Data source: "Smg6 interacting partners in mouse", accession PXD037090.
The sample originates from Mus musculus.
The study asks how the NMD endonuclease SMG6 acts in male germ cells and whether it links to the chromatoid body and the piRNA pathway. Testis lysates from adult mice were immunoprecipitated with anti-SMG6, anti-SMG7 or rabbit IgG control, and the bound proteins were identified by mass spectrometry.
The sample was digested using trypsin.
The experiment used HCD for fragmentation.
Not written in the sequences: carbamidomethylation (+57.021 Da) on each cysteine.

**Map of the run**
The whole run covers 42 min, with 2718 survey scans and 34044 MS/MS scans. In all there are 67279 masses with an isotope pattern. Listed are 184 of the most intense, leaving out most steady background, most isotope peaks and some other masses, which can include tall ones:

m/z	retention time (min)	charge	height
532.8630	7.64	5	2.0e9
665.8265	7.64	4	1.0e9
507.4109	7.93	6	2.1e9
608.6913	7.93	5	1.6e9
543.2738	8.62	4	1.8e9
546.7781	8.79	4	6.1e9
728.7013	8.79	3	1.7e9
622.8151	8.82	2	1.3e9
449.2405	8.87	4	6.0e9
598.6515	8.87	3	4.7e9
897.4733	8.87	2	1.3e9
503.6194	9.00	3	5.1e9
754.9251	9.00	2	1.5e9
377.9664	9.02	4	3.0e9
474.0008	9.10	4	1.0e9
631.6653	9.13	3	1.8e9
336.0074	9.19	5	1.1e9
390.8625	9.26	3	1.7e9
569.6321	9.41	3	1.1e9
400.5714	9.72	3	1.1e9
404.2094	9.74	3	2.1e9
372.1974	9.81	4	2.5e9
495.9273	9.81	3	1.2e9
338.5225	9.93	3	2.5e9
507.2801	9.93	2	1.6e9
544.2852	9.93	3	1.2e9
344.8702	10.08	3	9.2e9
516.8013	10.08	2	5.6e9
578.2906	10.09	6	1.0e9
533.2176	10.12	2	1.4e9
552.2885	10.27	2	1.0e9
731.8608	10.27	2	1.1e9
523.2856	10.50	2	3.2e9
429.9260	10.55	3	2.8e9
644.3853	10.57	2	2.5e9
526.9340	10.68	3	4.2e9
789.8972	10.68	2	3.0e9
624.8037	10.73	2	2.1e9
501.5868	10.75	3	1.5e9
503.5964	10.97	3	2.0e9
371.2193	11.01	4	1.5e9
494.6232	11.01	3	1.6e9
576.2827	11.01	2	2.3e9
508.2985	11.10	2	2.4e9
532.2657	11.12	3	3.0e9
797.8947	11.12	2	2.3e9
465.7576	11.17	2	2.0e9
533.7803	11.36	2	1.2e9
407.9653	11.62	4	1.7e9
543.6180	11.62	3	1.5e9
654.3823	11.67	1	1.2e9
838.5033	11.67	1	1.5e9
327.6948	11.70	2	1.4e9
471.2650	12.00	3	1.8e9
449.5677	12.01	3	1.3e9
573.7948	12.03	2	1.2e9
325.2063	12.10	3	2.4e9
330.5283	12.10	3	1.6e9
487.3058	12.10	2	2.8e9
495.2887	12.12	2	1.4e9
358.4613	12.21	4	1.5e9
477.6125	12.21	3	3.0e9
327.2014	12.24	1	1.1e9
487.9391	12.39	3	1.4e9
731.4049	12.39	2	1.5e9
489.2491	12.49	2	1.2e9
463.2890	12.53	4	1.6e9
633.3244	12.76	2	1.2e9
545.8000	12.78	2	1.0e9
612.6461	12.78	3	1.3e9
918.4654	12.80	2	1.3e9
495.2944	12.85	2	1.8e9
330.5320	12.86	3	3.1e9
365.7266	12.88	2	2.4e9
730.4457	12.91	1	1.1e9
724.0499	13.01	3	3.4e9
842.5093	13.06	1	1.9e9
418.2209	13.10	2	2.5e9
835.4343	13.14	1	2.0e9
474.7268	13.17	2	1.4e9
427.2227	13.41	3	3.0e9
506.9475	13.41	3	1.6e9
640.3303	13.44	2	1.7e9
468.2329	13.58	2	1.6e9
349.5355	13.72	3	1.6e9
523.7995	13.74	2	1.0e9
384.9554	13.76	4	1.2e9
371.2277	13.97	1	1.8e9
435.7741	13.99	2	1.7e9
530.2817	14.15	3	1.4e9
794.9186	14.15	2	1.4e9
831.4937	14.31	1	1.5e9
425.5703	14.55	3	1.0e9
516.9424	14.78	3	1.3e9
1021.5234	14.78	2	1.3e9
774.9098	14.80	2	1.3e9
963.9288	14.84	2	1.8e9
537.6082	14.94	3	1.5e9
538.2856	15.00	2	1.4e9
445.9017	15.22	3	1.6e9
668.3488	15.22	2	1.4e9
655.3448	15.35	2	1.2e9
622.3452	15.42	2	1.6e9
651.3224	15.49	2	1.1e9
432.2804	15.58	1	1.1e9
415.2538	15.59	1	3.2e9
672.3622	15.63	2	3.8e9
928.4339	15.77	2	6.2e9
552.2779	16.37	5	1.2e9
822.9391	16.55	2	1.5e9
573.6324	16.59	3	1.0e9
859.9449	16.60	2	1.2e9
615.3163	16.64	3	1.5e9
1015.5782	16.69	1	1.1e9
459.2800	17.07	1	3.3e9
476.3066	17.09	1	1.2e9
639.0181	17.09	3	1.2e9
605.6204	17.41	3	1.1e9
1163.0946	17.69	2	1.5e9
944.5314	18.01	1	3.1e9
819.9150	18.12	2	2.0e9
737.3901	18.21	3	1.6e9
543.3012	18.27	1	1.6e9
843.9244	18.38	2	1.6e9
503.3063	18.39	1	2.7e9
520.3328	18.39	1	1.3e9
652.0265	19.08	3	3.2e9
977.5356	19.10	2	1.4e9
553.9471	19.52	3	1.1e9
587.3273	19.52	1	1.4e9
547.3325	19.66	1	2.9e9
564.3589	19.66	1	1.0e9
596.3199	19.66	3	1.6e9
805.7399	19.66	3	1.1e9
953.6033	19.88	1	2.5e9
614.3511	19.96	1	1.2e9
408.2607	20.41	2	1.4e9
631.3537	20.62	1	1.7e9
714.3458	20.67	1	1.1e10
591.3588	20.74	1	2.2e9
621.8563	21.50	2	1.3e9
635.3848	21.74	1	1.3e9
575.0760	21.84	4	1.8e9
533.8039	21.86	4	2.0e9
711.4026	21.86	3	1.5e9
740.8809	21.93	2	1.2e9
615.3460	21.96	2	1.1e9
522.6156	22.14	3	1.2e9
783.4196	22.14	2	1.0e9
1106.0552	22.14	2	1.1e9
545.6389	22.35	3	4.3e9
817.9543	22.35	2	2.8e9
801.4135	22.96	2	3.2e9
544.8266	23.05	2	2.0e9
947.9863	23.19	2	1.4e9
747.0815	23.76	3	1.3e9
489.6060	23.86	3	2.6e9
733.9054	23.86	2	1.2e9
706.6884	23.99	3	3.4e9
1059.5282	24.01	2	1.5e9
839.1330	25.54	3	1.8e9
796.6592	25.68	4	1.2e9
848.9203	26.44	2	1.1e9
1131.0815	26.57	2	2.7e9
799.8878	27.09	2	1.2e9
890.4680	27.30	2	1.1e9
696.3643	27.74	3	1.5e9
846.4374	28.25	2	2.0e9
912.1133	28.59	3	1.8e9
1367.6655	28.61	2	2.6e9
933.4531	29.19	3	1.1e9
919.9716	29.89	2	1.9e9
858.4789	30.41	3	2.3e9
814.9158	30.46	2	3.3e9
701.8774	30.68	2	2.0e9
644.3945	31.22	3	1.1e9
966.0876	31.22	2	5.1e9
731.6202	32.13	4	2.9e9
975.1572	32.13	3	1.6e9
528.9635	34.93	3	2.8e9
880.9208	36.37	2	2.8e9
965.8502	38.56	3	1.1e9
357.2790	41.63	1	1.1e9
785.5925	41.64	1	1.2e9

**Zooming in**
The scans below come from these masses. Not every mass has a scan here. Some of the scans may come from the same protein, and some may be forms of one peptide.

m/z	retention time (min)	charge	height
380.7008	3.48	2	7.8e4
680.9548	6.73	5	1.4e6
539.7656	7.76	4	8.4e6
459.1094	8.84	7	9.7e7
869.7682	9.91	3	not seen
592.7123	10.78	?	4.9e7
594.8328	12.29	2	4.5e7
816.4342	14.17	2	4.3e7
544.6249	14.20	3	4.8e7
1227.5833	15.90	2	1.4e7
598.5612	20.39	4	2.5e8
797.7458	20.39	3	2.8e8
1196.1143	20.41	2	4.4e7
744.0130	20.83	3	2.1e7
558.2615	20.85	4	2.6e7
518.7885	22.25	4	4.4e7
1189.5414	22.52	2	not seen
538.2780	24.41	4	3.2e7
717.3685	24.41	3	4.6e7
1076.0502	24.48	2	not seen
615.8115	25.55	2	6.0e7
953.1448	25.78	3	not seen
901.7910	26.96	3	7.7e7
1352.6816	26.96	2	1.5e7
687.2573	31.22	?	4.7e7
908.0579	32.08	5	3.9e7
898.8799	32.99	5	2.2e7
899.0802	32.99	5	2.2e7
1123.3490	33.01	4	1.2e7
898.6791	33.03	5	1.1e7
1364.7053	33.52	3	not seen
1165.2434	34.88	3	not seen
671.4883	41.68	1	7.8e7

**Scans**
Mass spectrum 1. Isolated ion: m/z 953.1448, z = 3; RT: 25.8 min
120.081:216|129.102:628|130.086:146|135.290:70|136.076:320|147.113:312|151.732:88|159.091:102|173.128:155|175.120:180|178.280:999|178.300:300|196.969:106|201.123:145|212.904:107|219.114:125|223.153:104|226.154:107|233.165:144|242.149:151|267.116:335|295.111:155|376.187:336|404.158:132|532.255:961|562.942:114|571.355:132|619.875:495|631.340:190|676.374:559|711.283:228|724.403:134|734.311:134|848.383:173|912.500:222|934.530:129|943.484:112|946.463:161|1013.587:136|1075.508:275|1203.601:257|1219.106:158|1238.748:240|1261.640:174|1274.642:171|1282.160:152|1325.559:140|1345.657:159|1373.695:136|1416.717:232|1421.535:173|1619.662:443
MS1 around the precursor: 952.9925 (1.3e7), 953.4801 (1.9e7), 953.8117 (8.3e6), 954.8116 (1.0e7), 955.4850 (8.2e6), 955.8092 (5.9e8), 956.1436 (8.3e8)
Sequence: YMACCMLYRGDVVPKDVNVAIAAIK
Estimated probability: 0.90
Protein: Tubulin alpha-8 chain (Tuba8, Q9JJZ2)
Peak annotations:
129.102: y1-H2O
130.086: y1-NH3
136.076: Imm-Y
147.113: y1
267.116: a2
295.111: b2
571.355: y11^2
619.875: y12^2
711.283: b11^2
1013.587: y10
1238.748: y12
1282.160: y23^2
1421.535: b11
1619.662: b13

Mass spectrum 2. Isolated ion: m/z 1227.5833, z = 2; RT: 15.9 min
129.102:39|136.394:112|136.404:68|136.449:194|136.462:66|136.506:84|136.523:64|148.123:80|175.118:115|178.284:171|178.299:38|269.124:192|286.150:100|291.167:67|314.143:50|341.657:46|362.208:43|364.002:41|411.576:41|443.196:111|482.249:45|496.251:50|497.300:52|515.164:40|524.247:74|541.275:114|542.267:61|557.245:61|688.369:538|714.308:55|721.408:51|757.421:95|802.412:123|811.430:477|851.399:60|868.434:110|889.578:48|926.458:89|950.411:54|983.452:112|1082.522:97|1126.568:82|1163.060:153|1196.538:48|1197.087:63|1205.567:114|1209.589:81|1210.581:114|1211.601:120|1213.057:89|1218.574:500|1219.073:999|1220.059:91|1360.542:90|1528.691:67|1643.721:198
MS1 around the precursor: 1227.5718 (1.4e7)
Sequence: ERPAPAVSSTCATAEDSSVLYSR
Estimated probability: 0.90
Protein: Bifunctional glutamate/proline--tRNA ligase (Eprs1, Q8CGC7)
Peak annotations:
175.118: y1
269.124: b2-NH3
286.150: b2
721.408: b7
811.430: y7
926.458: y8
950.411: b19-NH3^2
1163.060: y22^2
1218.574: p-H2O^2
1219.073: p-NH3^2
1528.691: b15
1643.721: b16

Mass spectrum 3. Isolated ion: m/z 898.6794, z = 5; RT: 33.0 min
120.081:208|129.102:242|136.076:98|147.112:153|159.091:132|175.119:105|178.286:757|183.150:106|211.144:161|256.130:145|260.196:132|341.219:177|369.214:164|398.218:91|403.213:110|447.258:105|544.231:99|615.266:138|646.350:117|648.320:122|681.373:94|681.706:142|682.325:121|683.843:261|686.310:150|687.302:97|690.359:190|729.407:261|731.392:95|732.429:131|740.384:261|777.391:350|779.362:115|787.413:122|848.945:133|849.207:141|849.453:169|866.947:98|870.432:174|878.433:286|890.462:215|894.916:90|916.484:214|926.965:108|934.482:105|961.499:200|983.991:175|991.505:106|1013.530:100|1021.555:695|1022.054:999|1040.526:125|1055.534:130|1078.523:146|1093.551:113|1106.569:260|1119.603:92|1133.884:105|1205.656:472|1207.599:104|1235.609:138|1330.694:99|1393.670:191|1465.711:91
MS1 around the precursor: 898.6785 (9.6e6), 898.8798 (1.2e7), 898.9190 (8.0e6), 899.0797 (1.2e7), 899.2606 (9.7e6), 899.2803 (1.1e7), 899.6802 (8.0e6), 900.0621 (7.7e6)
Sequence: GIVKHLEGMSDQAIMELNLPTGIPIVYELDQNLKPTKPMR
Estimated probability: 0.90
Protein: Phosphoglycerate mutase 2 (Pgam2, O70250)
Peak annotations:
136.076: Imm-Y
175.119: y1
256.130: int. PTG
341.219: int. LNL
369.214: int. LPTG
403.213: y3
648.320: b12^2
681.373: y17^3
681.706: y17^3 13C
683.843: b13^2
729.407: y6
731.392: b14-H2O^2
740.384: b14^2
866.947: y14^2
870.432: b16^2
916.484: y15^2
926.965: b17^2
983.991: b18^2
1021.555: y17^2
1022.054: y17^2 13C
1040.526: b19^2
1205.656: y21^2

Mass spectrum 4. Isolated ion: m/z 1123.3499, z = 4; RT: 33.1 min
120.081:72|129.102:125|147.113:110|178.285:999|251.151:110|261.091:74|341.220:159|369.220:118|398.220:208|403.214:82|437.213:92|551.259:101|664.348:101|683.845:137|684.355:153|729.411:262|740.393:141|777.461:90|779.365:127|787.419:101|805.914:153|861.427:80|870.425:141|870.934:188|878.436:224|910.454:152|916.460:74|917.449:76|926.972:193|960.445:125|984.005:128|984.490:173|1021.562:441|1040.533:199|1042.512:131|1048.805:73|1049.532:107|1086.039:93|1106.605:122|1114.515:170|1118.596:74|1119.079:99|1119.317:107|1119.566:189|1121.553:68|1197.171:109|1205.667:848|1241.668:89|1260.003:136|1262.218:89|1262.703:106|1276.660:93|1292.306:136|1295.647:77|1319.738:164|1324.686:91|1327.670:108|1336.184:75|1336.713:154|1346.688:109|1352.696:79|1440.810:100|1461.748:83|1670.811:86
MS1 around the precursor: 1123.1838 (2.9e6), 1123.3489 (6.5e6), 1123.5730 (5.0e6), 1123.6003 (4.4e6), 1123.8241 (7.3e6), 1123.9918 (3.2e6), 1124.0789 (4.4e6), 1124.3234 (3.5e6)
Sequence: GIVKHLEGMSDQAIMELNLPTGIPIVYELDQNLKPTKPMR isolated at M+1
Estimated probability: 0.90
Protein: Phosphoglycerate mutase 2 (Pgam2, O70250)
Peak annotations:
341.220: int. LNL
403.214: y3
437.213: int. HLEG
683.845: b13^2
729.411: y6
740.393: b14^2
777.461: b7
805.914: b15^2
861.427: b16-H2O^2
870.425: b16^2
870.934: b16^2 13C
926.972: b17^2
984.005: b18^2
1021.562: y17^2
1040.533: b19^2
1106.605: y19^2
1118.596: p-H2O^4
1197.171: y21-NH3^2
1205.667: y21^2
1262.218: y22^2
1295.647: b12
1440.810: y12
1461.748: b14-H2O

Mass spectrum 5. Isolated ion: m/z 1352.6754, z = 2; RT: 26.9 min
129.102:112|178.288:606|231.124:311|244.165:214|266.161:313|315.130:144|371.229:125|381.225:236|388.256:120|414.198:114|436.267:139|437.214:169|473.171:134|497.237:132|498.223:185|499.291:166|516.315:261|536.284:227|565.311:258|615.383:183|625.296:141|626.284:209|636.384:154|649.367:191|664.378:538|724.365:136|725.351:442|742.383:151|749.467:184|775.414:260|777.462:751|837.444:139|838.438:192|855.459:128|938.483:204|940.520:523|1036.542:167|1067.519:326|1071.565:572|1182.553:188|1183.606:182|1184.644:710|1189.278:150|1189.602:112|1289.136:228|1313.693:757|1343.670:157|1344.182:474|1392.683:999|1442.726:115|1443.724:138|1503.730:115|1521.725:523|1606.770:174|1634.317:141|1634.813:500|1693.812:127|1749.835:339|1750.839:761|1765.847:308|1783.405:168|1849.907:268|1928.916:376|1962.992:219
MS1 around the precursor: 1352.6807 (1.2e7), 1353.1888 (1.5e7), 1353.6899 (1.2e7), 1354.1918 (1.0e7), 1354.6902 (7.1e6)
Sequence: no confident match

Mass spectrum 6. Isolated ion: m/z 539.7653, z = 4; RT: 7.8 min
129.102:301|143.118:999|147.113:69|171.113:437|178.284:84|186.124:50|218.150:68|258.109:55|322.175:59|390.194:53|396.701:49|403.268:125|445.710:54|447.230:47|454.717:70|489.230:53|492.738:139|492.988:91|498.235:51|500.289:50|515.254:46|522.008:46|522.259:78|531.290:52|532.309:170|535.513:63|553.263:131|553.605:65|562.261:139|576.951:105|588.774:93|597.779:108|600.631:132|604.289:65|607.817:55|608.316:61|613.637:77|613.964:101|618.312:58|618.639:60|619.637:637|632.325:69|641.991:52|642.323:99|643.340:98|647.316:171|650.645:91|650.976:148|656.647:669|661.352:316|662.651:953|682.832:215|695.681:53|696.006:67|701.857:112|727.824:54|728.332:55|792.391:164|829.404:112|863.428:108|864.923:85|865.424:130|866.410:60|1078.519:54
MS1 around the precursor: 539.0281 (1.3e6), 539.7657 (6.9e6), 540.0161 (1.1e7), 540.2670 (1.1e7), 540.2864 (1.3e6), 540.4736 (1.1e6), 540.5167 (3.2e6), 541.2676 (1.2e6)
Sequence: AVEGAAGKQHESQAMEEGKAK
Estimated probability: 0.99
Protein: Peptidyl-prolyl cis-trans isomerase FKBP5 (Fkbp5, Q64378)
Peak annotations:
129.102: y1-H2O
143.118: a2
147.113: y1
171.113: b2
186.124: int. GK
218.150: y2
258.109: int. EGA
322.175: y6-H2O^2
396.701: y7^2
403.268: y4
522.008: y20^4
522.259: y20^4 13C
532.309: y5
535.513: p-NH3^4
576.951: y16^3
600.631: y17^3
604.289: y11^2
619.637: y18^3
643.340: y6-H2O
647.316: b13^2
661.352: y6
662.651: y19^3
682.832: b14^2
695.681: y20^3
728.332: y13-NH3^2
792.391: y7
829.404: y15^2
863.428: y8
864.923: y16^2
865.424: y16^2 13C
1078.519: b11

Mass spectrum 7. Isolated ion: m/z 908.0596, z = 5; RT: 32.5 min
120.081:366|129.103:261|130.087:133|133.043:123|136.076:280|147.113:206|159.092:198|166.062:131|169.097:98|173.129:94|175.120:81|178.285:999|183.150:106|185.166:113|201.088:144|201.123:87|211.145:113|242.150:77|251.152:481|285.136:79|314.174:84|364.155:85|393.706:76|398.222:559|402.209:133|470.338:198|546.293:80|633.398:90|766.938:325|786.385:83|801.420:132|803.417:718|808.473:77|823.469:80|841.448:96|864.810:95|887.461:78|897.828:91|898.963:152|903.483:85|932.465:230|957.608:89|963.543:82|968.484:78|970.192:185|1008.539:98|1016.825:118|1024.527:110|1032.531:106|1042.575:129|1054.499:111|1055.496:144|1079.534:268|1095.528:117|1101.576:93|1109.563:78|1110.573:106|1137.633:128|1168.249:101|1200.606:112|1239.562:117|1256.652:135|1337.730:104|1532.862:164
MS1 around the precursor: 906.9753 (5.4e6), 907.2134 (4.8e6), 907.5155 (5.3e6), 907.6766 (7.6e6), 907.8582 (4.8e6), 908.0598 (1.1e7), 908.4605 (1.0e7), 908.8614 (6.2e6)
Sequence: IHFPLVTYAPIISAEKAYHEQLSVAEITSSCFEPNSQMVK isolated at M+1
Estimated probability: 0.90
Protein: Tubulin alpha-8 chain (Tuba8, Q9JJZ2)
Peak annotations:
120.081: Imm-F
129.103: y1-H2O
130.087: y1-NH3
133.043: Imm-C(cam)
136.076: Imm-Y
147.113: y1
169.097: int. AP
173.129: int. VT-CO
183.150: int. PL-CO
201.088: int. AE
201.123: int. VT
211.145: int. PL
242.150: int. QL
251.152: b2
285.136: int. HF
314.174: int. AEI
398.222: b3
402.209: y7^2
786.385: y7-NH3
803.417: y7
808.473: b7
841.448: b22^3
903.483: b24^3
932.465: y8
970.192: b26^3
1042.575: b9
1055.496: y19-NH3^2
1079.534: y9
1239.562: y10

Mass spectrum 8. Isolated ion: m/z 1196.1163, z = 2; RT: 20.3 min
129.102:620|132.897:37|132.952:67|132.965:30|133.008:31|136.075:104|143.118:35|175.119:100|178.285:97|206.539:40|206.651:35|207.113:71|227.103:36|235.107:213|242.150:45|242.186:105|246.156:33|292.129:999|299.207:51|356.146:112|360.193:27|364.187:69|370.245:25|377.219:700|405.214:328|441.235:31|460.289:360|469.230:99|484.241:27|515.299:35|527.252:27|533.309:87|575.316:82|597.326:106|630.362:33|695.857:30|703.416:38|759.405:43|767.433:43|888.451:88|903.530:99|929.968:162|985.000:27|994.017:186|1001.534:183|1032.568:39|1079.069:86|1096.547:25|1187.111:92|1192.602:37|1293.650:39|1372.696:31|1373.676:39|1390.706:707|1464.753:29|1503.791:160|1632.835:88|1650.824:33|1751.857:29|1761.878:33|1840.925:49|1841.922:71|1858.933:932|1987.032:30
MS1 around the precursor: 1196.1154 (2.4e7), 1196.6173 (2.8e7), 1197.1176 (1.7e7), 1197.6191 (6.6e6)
Sequence: YAGLKPEELPTCESLKDTIAR
Estimated probability: 0.99
Protein: Phosphoglycerate mutase 2 (Pgam2, O70250)
Peak annotations:
136.075: Imm-Y
175.119: y1
207.113: a2
227.103: int. PE
235.107: b2
242.150: int. AGL
242.186: int. LK
246.156: y2
292.129: b3
299.207: int. GLK
356.146: int. PEE
370.245: int. AGLK
377.219: a4
405.214: b4
441.235: int. ELPT
460.289: y4
469.230: int. PEEL
484.241: int. KPEE
515.299: b5-H2O
533.309: b5
575.316: y5
630.362: b6
695.857: y12^2
703.416: y6
759.405: b7
888.451: b8
903.530: y8
929.968: y16^2
985.000: y17-H2O^2
994.017: y17^2
1001.534: b9
1032.568: y9
1079.069: y19^2
1187.111: p-H2O^2
1192.602: y10
1293.650: y11
1372.696: y12-H2O
1373.676: y12-NH3
1390.706: y12
1503.791: y13
1632.835: y14
1761.878: y15
1840.925: y16-H2O
1841.922: y16-H2O 13C
1858.933: y16
1987.032: y17

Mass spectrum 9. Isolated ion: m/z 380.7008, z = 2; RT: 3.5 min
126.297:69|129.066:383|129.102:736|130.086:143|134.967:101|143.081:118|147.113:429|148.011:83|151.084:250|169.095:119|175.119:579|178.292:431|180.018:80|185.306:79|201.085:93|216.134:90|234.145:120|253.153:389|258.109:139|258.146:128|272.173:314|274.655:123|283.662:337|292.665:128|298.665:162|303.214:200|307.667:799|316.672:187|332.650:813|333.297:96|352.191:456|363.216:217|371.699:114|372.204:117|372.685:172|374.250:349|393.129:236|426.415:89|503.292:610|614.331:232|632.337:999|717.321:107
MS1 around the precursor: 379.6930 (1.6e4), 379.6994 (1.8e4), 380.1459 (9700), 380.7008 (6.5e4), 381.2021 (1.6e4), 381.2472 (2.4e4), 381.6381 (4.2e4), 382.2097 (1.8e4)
Sequence: GAEEAKR
Estimated probability: 0.99
Protein: Phosphoglycerate mutase 2 (Pgam2, O70250)
Peak annotations:
129.066: b2
175.119: y1
258.109: b3
303.214: y2
307.667: y5-H2O^2
316.672: y5^2
352.191: y6^2
371.699: p-H2O^2
374.250: y3
503.292: y4
614.331: y5-H2O
632.337: y5

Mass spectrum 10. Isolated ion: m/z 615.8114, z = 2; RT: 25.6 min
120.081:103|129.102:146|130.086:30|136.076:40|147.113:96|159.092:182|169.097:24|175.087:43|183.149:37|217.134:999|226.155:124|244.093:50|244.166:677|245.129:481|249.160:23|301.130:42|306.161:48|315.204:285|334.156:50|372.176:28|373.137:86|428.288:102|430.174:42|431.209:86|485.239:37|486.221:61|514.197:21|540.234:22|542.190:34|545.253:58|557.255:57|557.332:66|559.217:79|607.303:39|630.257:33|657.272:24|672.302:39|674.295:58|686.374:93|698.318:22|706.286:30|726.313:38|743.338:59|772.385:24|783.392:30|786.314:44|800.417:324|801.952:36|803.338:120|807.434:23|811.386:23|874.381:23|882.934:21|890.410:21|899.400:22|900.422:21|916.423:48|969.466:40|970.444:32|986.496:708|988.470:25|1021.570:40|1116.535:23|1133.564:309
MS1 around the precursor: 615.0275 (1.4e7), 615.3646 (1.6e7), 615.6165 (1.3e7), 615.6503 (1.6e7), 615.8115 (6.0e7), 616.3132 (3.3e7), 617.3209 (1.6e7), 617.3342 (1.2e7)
Sequence: PFWNEEIAPK
Estimated probability: 0.99
Protein: Phosphoglycerate mutase 2 (Pgam2, O70250)
Peak annotations:
120.081: Imm-F
129.102: y1-H2O
130.086: y1-NH3
147.113: y1
159.092: Imm-W
169.097: int. AP
217.134: a2
226.155: y2-H2O
244.093: int. NE
244.166: y2
245.129: b2
301.130: int. WN
306.161: int. FW-CO
315.204: y3
334.156: int. FW
372.176: int. EEI
373.137: int. NEE
428.288: y4
430.174: int. WNE
431.209: b3
485.239: y8-NH3^2
486.221: int. NEEI
545.253: b4
557.332: y5
559.217: int. WNEE
607.303: p-NH3^2
657.272: b5-NH3
674.295: b5
686.374: y6
783.392: y7-NH3
786.314: b6-NH3
800.417: y7
803.338: b6
899.400: b7-NH3
916.423: b7
969.466: y8-NH3
986.496: y8
1116.535: y9-NH3
1133.564: y9

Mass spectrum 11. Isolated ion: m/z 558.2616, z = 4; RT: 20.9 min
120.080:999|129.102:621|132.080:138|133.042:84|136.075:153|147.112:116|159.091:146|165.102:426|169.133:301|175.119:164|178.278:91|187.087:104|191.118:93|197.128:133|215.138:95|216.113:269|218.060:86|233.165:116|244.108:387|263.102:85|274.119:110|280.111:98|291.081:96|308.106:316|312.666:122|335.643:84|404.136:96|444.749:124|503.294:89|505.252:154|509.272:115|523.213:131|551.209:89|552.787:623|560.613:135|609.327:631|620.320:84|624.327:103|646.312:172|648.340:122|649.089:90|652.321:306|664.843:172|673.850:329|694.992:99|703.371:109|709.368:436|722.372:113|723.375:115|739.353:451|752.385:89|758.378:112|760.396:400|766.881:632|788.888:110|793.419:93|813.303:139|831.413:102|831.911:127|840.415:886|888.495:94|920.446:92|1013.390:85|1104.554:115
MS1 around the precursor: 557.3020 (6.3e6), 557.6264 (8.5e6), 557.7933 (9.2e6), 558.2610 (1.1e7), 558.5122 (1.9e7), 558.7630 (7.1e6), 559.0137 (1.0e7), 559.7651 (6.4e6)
Sequence: FCGWFDAELSEKGAEEAKR
Estimated probability: 0.99
Protein: Phosphoglycerate mutase 2 (Pgam2, O70250)
Peak annotations:
120.080: Imm-F
133.042: Imm-C(cam)
159.091: Imm-W
175.119: y1
216.113: int. GW-CO
218.060: int. CG
244.108: int. GW
263.102: int. FD
280.111: a2
308.106: b2
404.136: int. CGW
444.749: y8^2
503.294: y4
509.272: y9^2
523.213: a4
551.209: b4
552.787: y10^2
560.613: y15^3
609.327: y11^2
664.843: y12-H2O^2
673.850: y12^2
694.992: y18^3
703.371: y6
709.368: y13^2
760.396: y7
766.881: y14^2
813.303: b6
831.413: y15-H2O^2
831.911: y15-NH3^2
840.415: y15^2
888.495: y8
1013.390: b8
1104.554: y10

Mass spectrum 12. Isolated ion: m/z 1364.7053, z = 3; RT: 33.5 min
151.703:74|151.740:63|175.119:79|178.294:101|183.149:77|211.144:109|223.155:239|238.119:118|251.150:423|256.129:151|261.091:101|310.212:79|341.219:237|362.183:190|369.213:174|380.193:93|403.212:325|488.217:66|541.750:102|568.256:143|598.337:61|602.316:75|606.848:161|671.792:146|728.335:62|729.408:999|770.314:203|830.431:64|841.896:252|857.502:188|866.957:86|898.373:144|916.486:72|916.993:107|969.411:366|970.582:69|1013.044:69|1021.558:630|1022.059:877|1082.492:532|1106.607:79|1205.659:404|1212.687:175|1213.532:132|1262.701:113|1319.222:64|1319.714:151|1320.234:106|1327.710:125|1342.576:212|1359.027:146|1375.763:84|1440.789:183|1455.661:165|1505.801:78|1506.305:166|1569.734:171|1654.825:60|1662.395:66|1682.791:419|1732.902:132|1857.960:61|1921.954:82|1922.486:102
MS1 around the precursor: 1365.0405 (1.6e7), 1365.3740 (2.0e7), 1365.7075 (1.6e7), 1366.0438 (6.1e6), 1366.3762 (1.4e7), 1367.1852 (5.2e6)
Compared with scan 3, the neutral mass is about 397.27 Da lighter. Recurring here: that scan's y1, y3, y6, y14^2, y15^2, y17^2 and y21^2. Shifted by that mass, divided by the ion's charge: that scan's b14^2 to 541.750 (b10^2 here), b16^2 to 671.792 (b12^2 here), b17^2 to 728.335 (b13^2 here), b19^2 to 841.896 (b15^2 here).
Sequence: HLEGMSDQAIMELNLPTGIPIVYELDQNLKPTKPMR
Estimated probability: 0.99
Protein: Phosphoglycerate mutase 2 (Pgam2, O70250)
Peak annotations:
175.119: y1
183.149: int. LP-CO
211.144: int. LP
223.155: a2
238.119: int. PTG-H2O
251.150: b2
256.129: int. PTG
261.091: int. ME
310.212: int. PIV
341.219: int. LNL
362.183: b3-H2O
369.213: int. LPTG
380.193: b3
403.212: y3
488.217: int. MELN
541.750: b10^2
568.256: b5
598.337: y10-NH3^2
602.316: int. PIVYE
606.848: y10^2
671.792: b12^2
728.335: b13^2
729.408: y6
770.314: b7
841.896: b15^2
857.502: y7
866.957: y14^2
898.373: b8
916.486: y15^2
916.993: y15^2 13C
969.411: b9
970.582: y8
1013.044: y17-NH3^2
1021.558: y17^2
1022.059: y17^2 13C
1082.492: b10
1106.607: y19^2
1205.659: y21^2
1212.687: y10
1213.532: b11
1319.222: y23^2
1319.714: y23^2 13C
1327.710: y11
1342.576: b12
1359.027: p-NH3^3
1375.763: y24^2
1440.789: y12
1455.661: b13
1505.801: y26^2
1506.305: y26^2 13C
1682.791: b15
1732.902: y14

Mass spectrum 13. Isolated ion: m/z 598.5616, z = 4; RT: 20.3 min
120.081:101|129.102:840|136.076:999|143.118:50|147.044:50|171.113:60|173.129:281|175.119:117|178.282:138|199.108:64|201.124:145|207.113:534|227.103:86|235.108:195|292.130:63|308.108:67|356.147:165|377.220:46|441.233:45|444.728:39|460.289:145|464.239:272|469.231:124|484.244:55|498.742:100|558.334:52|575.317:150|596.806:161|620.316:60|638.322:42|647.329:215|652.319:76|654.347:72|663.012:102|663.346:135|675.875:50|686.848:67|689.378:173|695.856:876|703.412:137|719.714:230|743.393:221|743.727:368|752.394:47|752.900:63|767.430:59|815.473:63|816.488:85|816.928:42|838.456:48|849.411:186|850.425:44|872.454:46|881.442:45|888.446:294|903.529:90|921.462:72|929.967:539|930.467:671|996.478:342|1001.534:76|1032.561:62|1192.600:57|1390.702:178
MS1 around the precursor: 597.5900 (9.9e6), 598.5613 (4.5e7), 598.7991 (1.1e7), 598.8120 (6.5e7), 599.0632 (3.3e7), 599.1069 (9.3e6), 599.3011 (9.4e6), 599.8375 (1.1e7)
Same neutral mass as scan 8, at another charge and at about the same time. Recurring here: that scan's y4, y5, y6, y8, y10, y12, y12^2 and y16^2.
Sequence: YAGLKPEELPTCESLKDTIAR
Estimated probability: 0.99
Protein: Phosphoglycerate mutase 2 (Pgam2, O70250)
Peak annotations:
136.076: Imm-Y
143.118: int. GL-CO
171.113: int. GL
173.129: int. SL-CO
175.119: y1
199.108: int. PT
201.124: int. SL
207.113: a2
227.103: int. PE
235.108: b2
292.130: b3
356.147: int. PEE
441.233: int. ELPT
444.728: b8^2
460.289: y4
464.239: y12^3
469.231: int. PEEL
484.244: int. KPEE
575.317: y5
596.806: y10^2
620.316: y16^3
638.322: y11-H2O^2
647.329: y11^2
663.012: y17^3
663.346: y17^3 13C
686.848: y12-H2O^2
695.856: y12^2
703.412: y6
719.714: y19^3
743.393: y20^3
743.727: y20^3 13C
752.394: y13^2
752.900: y13^2 13C
816.488: y7
881.442: y15^2
888.446: b8
903.529: y8
921.462: y16-NH3^2
929.967: y16^2
930.467: y16^2 13C
1001.534: b9
1192.600: y10
1390.702: y12

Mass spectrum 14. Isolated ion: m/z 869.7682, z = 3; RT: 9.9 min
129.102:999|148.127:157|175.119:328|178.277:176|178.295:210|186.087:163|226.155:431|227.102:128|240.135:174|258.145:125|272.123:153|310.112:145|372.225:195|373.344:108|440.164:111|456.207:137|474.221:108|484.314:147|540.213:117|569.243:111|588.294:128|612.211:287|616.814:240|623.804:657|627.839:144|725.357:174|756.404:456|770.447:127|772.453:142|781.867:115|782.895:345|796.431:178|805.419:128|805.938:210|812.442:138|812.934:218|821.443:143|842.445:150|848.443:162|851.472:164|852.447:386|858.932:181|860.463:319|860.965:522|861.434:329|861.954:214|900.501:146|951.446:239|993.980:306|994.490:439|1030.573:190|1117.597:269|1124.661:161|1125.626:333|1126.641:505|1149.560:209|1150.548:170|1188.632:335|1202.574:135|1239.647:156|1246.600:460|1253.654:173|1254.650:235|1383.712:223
Sequence: TTSTTKPETSTPKPPTPEHPNMAR isolated at M+1
Estimated probability: 0.90
Protein: DnaJ homolog subfamily A member 4 (Dnaja4, A0A1S6GWG7)
Peak annotations:
175.119: y1
272.123: b3-H2O
474.221: b5-H2O
588.294: y5
616.814: b12^2
623.804: y11^2
725.357: y6
951.446: y8
993.980: y18^2
994.490: y18^2 13C
1149.560: y10
1246.600: y11

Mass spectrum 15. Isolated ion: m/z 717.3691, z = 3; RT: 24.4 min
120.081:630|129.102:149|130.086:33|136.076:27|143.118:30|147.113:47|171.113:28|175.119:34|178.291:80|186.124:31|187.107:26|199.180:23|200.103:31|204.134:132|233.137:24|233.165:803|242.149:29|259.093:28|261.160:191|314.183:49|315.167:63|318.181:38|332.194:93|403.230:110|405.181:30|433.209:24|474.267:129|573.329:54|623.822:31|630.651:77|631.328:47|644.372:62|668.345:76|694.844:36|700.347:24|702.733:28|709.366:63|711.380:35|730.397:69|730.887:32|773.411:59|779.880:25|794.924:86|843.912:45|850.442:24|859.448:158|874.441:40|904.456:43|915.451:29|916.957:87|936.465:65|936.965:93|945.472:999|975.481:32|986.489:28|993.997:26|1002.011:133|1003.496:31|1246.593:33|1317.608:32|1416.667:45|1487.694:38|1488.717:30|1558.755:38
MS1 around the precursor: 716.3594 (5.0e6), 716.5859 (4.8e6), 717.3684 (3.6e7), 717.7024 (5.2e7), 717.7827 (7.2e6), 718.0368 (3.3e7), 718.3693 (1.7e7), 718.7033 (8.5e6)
Sequence: FLGDEETVRKAMEAVAAQGK
Estimated probability: 0.99
Protein: Phosphoglycerate mutase 2 (Pgam2, O70250) (or a close relative)
Peak annotations:
120.081: Imm-F
129.102: y1-H2O
130.086: y1-NH3
143.118: int. LG-CO
147.113: y1
171.113: int. LG
186.124: y2-H2O
187.107: y2-NH3
200.103: int. AQ
204.134: y2
233.165: a2
242.149: int. AVA
259.093: int. EE
261.160: b2
314.183: y3-H2O
315.167: y3-NH3
318.181: b3
332.194: y3
403.230: y4
433.209: b4
474.267: y5
573.329: y6
623.822: b11^2
630.651: y18^3
644.372: y7
668.345: y19^3
730.397: y14^2
773.411: y8
794.924: y15^2
850.442: y16-H2O^2
859.448: y16^2
874.441: b16^2
904.456: y9
916.957: y17^2
936.465: y18-H2O^2
936.965: y18-NH3^2
945.472: y18^2
975.481: y10
993.997: b19-NH3^2
1002.011: y19^2
1488.717: b13-H2O

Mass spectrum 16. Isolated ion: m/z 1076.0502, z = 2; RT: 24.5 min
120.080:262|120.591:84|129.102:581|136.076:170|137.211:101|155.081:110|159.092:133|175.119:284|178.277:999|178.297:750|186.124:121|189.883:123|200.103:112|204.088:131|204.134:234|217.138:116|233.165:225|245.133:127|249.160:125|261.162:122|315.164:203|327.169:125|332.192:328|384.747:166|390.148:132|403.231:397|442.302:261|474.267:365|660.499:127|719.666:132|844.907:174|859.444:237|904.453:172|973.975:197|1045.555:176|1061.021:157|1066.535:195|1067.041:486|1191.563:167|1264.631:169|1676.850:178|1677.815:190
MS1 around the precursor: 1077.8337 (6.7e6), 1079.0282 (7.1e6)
Sequence: FLGDEETVRKAMEAVAAQGK isolated at M+1
Estimated probability: 0.90
Protein: Phosphoglycerate mutase 2 (Pgam2, O70250) (or a close relative)
Peak annotations:
120.080: Imm-F
129.102: y1-H2O
186.124: y2-H2O
204.134: y2
233.165: a2
261.162: b2
315.164: y3-NH3
332.192: y3
403.231: y4
474.267: y5
859.444: y16^2
904.453: y9
973.975: b18^2
1066.535: p-H2O^2
1067.041: p-NH3^2
1676.850: b15

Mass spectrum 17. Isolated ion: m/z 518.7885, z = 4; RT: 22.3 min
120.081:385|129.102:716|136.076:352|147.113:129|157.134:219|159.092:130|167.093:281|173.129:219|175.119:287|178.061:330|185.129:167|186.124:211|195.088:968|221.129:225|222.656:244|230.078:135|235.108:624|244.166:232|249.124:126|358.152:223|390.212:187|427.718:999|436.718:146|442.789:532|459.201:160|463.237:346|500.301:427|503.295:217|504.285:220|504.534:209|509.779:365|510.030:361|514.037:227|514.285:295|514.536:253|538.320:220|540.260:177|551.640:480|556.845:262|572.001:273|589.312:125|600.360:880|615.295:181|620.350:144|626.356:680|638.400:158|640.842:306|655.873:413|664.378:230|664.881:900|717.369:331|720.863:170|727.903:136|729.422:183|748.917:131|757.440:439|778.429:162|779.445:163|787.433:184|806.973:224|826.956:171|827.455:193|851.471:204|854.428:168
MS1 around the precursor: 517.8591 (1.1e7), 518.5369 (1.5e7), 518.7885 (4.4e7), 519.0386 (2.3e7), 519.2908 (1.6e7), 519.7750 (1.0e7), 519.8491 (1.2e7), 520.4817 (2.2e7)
Sequence: GHYTVGKESIDLVLDRIR isolated at M+1
Estimated probability: 0.99
Protein: Tubulin alpha-8 chain (Tuba8, Q9JJZ2)
Peak annotations:
136.076: Imm-Y
167.093: a2
175.119: y1
186.124: int. GK
195.088: b2
222.656: y3^2
358.152: b3
436.718: b8^2
442.789: y7^2
459.201: b4
500.301: y8^2
504.285: y17^4
504.534: y17^4 13C
514.037: p-H2O^4
514.285: p-NH3^4
514.536: p-NH3^4 13C
538.320: y14^3
540.260: b5-H2O
556.845: y9^2
572.001: y15^3
600.360: y10^2
615.295: b6
626.356: y16^3
655.873: y11-H2O^2
664.881: y11^2
757.440: y13^2
806.973: y14^2

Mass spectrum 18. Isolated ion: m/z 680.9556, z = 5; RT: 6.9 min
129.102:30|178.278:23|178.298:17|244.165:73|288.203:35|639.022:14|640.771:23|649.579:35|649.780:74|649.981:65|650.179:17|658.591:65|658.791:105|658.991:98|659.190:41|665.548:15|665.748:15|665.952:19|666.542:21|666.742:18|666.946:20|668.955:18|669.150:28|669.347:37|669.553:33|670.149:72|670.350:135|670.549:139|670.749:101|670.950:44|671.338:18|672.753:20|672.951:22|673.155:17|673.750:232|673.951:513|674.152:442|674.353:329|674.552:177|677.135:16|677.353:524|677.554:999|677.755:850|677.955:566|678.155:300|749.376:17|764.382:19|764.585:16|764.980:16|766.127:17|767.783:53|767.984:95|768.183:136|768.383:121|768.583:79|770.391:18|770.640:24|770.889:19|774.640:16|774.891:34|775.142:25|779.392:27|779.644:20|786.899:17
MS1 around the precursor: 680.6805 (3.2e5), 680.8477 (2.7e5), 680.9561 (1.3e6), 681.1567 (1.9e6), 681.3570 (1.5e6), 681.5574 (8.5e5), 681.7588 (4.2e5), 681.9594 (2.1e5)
Sequence: none found

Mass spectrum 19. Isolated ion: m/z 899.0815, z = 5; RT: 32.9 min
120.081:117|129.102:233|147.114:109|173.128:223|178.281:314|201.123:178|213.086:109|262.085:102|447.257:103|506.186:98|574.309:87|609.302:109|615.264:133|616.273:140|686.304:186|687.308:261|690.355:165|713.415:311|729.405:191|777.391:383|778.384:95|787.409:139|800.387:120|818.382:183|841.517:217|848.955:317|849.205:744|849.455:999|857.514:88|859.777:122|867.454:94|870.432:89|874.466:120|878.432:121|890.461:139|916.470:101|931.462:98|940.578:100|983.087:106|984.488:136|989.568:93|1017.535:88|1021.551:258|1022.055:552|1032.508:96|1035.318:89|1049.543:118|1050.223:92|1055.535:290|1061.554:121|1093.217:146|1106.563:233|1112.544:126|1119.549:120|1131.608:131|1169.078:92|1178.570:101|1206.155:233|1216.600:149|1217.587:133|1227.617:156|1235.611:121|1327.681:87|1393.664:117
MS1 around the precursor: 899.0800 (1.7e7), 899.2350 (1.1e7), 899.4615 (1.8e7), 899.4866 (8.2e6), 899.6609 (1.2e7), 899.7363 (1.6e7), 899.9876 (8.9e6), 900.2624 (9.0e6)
Sequence: GIVKHLEGMSDQAIMELNLPTGIPIVYELDQN[Deamidated]LKPTKPMR isolated at M+1
Estimated probability: 0.25
Close rivals: GIVKHLEGMSDQAIMELNLPTGIPIVYELDQNLKPTKPMR isolated at M+2 (0.25); GIVKHLEGMSDQAIMELNLPTGIPIVYELDQ[Deamidated]NLKPTKPMR isolated at M+1 (0.10)
A deamidated peptide is hard to tell from a heavier isotope of the unmodified one.
Protein: Phosphoglycerate mutase 2 (Pgam2, O70250), if the peptide is right
Peak annotations (first sequence):
729.405: y6
777.391: y13-NH3^2
857.514: y7
867.454: y14^2
870.432: b16^2
1022.055: y17^2
1093.217: b30^3
1206.155: y21^2

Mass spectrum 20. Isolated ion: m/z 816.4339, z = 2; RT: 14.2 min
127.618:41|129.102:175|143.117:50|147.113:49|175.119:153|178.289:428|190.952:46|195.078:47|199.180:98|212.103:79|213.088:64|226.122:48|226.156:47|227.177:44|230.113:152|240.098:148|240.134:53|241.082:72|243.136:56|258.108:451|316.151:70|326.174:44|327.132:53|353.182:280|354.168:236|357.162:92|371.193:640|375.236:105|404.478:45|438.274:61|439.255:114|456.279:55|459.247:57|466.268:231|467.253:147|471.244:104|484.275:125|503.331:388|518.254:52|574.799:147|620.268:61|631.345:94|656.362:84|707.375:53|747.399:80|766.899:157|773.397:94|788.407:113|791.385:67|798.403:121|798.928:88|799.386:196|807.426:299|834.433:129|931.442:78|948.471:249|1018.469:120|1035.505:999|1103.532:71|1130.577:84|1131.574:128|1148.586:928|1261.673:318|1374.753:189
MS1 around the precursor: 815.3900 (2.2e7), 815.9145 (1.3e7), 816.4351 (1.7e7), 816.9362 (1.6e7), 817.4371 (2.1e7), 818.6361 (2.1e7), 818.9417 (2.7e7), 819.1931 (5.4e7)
Sequence: QELILSNSEDKSIR
Estimated probability: 0.99
Protein: Coatomer subunit alpha (Copa, Q8CIE6)
Peak annotations:
175.119: y1
199.180: int. LI-CO
227.177: int. LI
230.113: a2
240.098: b2-H2O
241.082: b2-NH3
243.136: int. EL
258.108: b2
353.182: b3-H2O
354.168: b3-NH3
371.193: b3
375.236: y3
456.279: a4
466.268: b4-H2O
467.253: b4-NH3
484.275: b4
503.331: y4
518.254: y9^2
574.799: y10^2
631.345: y11^2
747.399: y6
807.426: p-H2O^2
834.433: y7
931.442: y8-NH3
948.471: y8
1018.469: y9-NH3
1035.505: y9
1130.577: y10-H2O
1131.574: y10-NH3
1148.586: y10
1261.673: y11
1374.753: y12

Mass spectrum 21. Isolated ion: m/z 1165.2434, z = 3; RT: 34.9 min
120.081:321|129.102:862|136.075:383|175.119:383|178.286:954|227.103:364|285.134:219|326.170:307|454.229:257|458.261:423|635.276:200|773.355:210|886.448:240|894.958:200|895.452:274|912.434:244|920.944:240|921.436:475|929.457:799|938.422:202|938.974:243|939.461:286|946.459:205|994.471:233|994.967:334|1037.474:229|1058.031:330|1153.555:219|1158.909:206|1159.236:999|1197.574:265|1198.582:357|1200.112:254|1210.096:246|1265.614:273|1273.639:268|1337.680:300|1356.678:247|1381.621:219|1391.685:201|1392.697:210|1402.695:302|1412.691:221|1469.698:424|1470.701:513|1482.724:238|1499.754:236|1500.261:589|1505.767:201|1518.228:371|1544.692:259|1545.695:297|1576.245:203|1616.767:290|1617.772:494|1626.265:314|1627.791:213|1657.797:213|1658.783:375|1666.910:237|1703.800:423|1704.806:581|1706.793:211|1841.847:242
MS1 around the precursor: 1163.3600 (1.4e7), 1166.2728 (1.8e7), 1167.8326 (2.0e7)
Sequence: KLTDACSGLQGFLIFHSFGGGTGSGFTSLLMER isolated at M+2
Estimated probability: 0.60
Close rivals: KLTDACSGLQ[Deamidated]GFLIFHSFGGGTGSGFTSLLMER isolated at M+1 (0.25)
A deamidated peptide is hard to tell from a heavier isotope of the unmodified one.
Protein: Tubulin alpha-8 chain (Tuba8, Q9JJZ2)
Peak annotations (first sequence):
120.081: Imm-F
175.119: y1
458.261: b4
886.448: b16-NH3^2
894.958: b16^2
895.452: b16^2 13C
912.434: y18-NH3^2
920.944: y18^2
929.457: b9-NH3
946.459: b9
994.471: y19^2
994.967: y19^2 13C
1158.909: p-NH3^3
1159.236: p-NH3^3 13C
1197.574: y11
1198.582: y11 13C
1273.639: y24^2
1391.685: b13
1392.697: b13 13C
1412.691: y14
1469.698: y15
1470.701: y15 13C
1616.767: y16
1617.772: y16 13C
1703.800: y17
1704.806: y17 13C

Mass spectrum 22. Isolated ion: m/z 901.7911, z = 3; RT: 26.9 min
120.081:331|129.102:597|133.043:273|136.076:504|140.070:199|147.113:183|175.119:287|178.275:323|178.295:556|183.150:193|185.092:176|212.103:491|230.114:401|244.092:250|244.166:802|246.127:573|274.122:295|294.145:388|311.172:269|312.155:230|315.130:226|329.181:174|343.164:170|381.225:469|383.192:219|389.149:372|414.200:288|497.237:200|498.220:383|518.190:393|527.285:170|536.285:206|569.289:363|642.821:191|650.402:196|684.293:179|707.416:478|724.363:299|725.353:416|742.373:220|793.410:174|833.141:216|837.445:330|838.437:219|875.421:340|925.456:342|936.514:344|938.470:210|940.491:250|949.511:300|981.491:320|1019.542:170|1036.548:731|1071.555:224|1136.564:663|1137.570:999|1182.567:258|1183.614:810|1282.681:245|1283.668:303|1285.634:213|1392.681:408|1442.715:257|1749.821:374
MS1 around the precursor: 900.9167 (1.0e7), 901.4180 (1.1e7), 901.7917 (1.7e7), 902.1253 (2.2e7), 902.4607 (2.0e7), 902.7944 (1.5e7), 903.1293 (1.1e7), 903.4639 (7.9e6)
Sequence: QTVADQVLVGSYCVFSNQGGLVHPK
Estimated probability: 0.99
Protein: Eukaryotic translation initiation factor 6 (Eif6, O55135)
Peak annotations:
120.081: Imm-F
129.102: y1-H2O
133.043: Imm-C(cam)
136.076: Imm-Y
147.113: y1
212.103: b2-H2O
230.114: b2
244.092: int. DQ
244.166: y2
311.172: b3-H2O
312.155: b3-NH3
315.130: int. ADQ
329.181: b3
381.225: y3
383.192: b4-NH3
414.200: int. VADQ
497.237: b5-H2O
498.220: b5-NH3
650.402: y6
707.416: y7
724.363: b7-H2O
725.353: b7-NH3
742.373: b7
837.445: b8-H2O
838.437: b8-NH3
875.421: y16^2
936.514: b9-H2O
949.511: y9
981.491: y18^2
1019.542: y10-NH3
1036.548: y10
1183.614: y11
1282.681: y12
1442.715: y13
1749.821: y16

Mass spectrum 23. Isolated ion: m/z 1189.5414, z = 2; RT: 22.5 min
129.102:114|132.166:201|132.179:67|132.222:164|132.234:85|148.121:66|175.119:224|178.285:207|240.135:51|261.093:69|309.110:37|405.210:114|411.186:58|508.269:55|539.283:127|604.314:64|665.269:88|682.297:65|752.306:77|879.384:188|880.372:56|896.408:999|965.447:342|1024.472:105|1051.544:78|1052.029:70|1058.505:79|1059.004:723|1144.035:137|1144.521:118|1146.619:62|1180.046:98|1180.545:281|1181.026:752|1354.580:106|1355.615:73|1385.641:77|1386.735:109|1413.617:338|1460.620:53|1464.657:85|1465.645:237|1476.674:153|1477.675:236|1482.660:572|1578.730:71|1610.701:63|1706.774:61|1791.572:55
Sequence: RGFFICDQPYEPVSPYSCR
Estimated probability: 0.90
Protein: Bifunctional glutamate/proline--tRNA ligase (Eprs1, Q8CGC7)
Peak annotations:
175.119: y1
508.269: b4
604.314: b5-NH3
665.269: y5-NH3
682.297: y5
752.306: y6-NH3
879.384: b7-NH3
896.408: b7
965.447: y8
1024.472: b8
1180.545: p-H2O^2
1181.026: p-NH3^2
1413.617: b11
1464.657: y12-H2O
1465.645: y12-NH3
1482.660: y12

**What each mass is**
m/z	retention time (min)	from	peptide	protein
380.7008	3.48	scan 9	GAEEAKR	Pgam2
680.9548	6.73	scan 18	not assigned	-
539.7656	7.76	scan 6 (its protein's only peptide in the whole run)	AVEGAAGKQHESQAMEEGKAK	Fkbp5 (rests on one peptide)
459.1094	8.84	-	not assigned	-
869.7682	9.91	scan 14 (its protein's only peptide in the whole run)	TTSTTKPETSTPKPPTPEHPNMAR isolated at M+1	Dnaja4 (rests on one peptide)
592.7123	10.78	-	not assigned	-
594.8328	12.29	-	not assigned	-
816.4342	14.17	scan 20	QELILSNSEDKSIR	Copa
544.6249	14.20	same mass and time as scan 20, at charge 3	QELILSNSEDKSIR	Copa
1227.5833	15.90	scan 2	ERPAPAVSSTCATAEDSSVLYSR	Eprs1
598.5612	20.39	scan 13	YAGLKPEELPTCESLKDTIAR	Pgam2
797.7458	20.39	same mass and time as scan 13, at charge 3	YAGLKPEELPTCESLKDTIAR	Pgam2
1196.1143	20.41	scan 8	YAGLKPEELPTCESLKDTIAR	Pgam2
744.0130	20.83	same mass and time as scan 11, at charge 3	FCGWFDAELSEKGAEEAKR	Pgam2
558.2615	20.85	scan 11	FCGWFDAELSEKGAEEAKR	Pgam2
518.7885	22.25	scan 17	GHYTVGKESIDLVLDRIR isolated at M+1	Tuba8
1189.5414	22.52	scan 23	RGFFICDQPYEPVSPYSCR	Eprs1
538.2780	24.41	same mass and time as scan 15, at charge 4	FLGDEETVRKAMEAVAAQGK	Pgam2 (or a close relative)
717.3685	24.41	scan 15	FLGDEETVRKAMEAVAAQGK	Pgam2 (or a close relative)
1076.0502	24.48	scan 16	FLGDEETVRKAMEAVAAQGK isolated at M+1	Pgam2 (or a close relative)
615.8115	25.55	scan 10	PFWNEEIAPK	Pgam2
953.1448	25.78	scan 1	YMACCMLYRGDVVPKDVNVAIAAIK	Tuba8
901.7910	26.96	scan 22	QTVADQVLVGSYCVFSNQGGLVHPK	Eif6
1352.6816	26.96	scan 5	not assigned	-
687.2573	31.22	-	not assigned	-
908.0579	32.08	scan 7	IHFPLVTYAPIISAEKAYHEQLSVAEITSSCFEPNSQMVK isolated at M+1	Tuba8
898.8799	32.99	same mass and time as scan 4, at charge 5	GIVKHLEGMSDQAIMELNLPTGIPIVYELDQNLKPTKPMR isolated at M+1	Pgam2
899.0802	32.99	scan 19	GIVKHLEGMSDQAIMELNLPTGIPIVYELDQN[Deamidated]LKPTKPMR isolated at M+1 (only a guess)	Pgam2, if the peptide is right
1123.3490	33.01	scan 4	GIVKHLEGMSDQAIMELNLPTGIPIVYELDQNLKPTKPMR isolated at M+1	Pgam2
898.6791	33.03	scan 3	GIVKHLEGMSDQAIMELNLPTGIPIVYELDQNLKPTKPMR	Pgam2
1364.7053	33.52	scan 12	HLEGMSDQAIMELNLPTGIPIVYELDQNLKPTKPMR	Pgam2
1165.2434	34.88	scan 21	KLTDACSGLQGFLIFHSFGGGTGSGFTSLLMER isolated at M+2 (uncertain)	Tuba8
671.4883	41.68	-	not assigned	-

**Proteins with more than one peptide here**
- Scans 1, 7, 17 and 21: 4 peptides of Tubulin alpha-8 chain (Tuba8, Q9JJZ2). These scans cover residues 106-156, 265-304 and 312-336 of its 449 residues.
- Scans 2 and 23: 2 peptides of Bifunctional glutamate/proline--tRNA ligase (Eprs1, Q8CGC7). These scans cover residues 675-693 and 734-756 of its 1512 residues.
- Scans 3, 4, 8, 9, 10, 11, 12, 13, 15 and 16: 7 peptides of Phosphoglycerate mutase 2 (Pgam2, O70250). These scans cover residues 22-40, 142-162, 165-174 and 192-251 of its 253 residues. 1 of the peptides could also come from a close relative. Scan 19 may belong here too.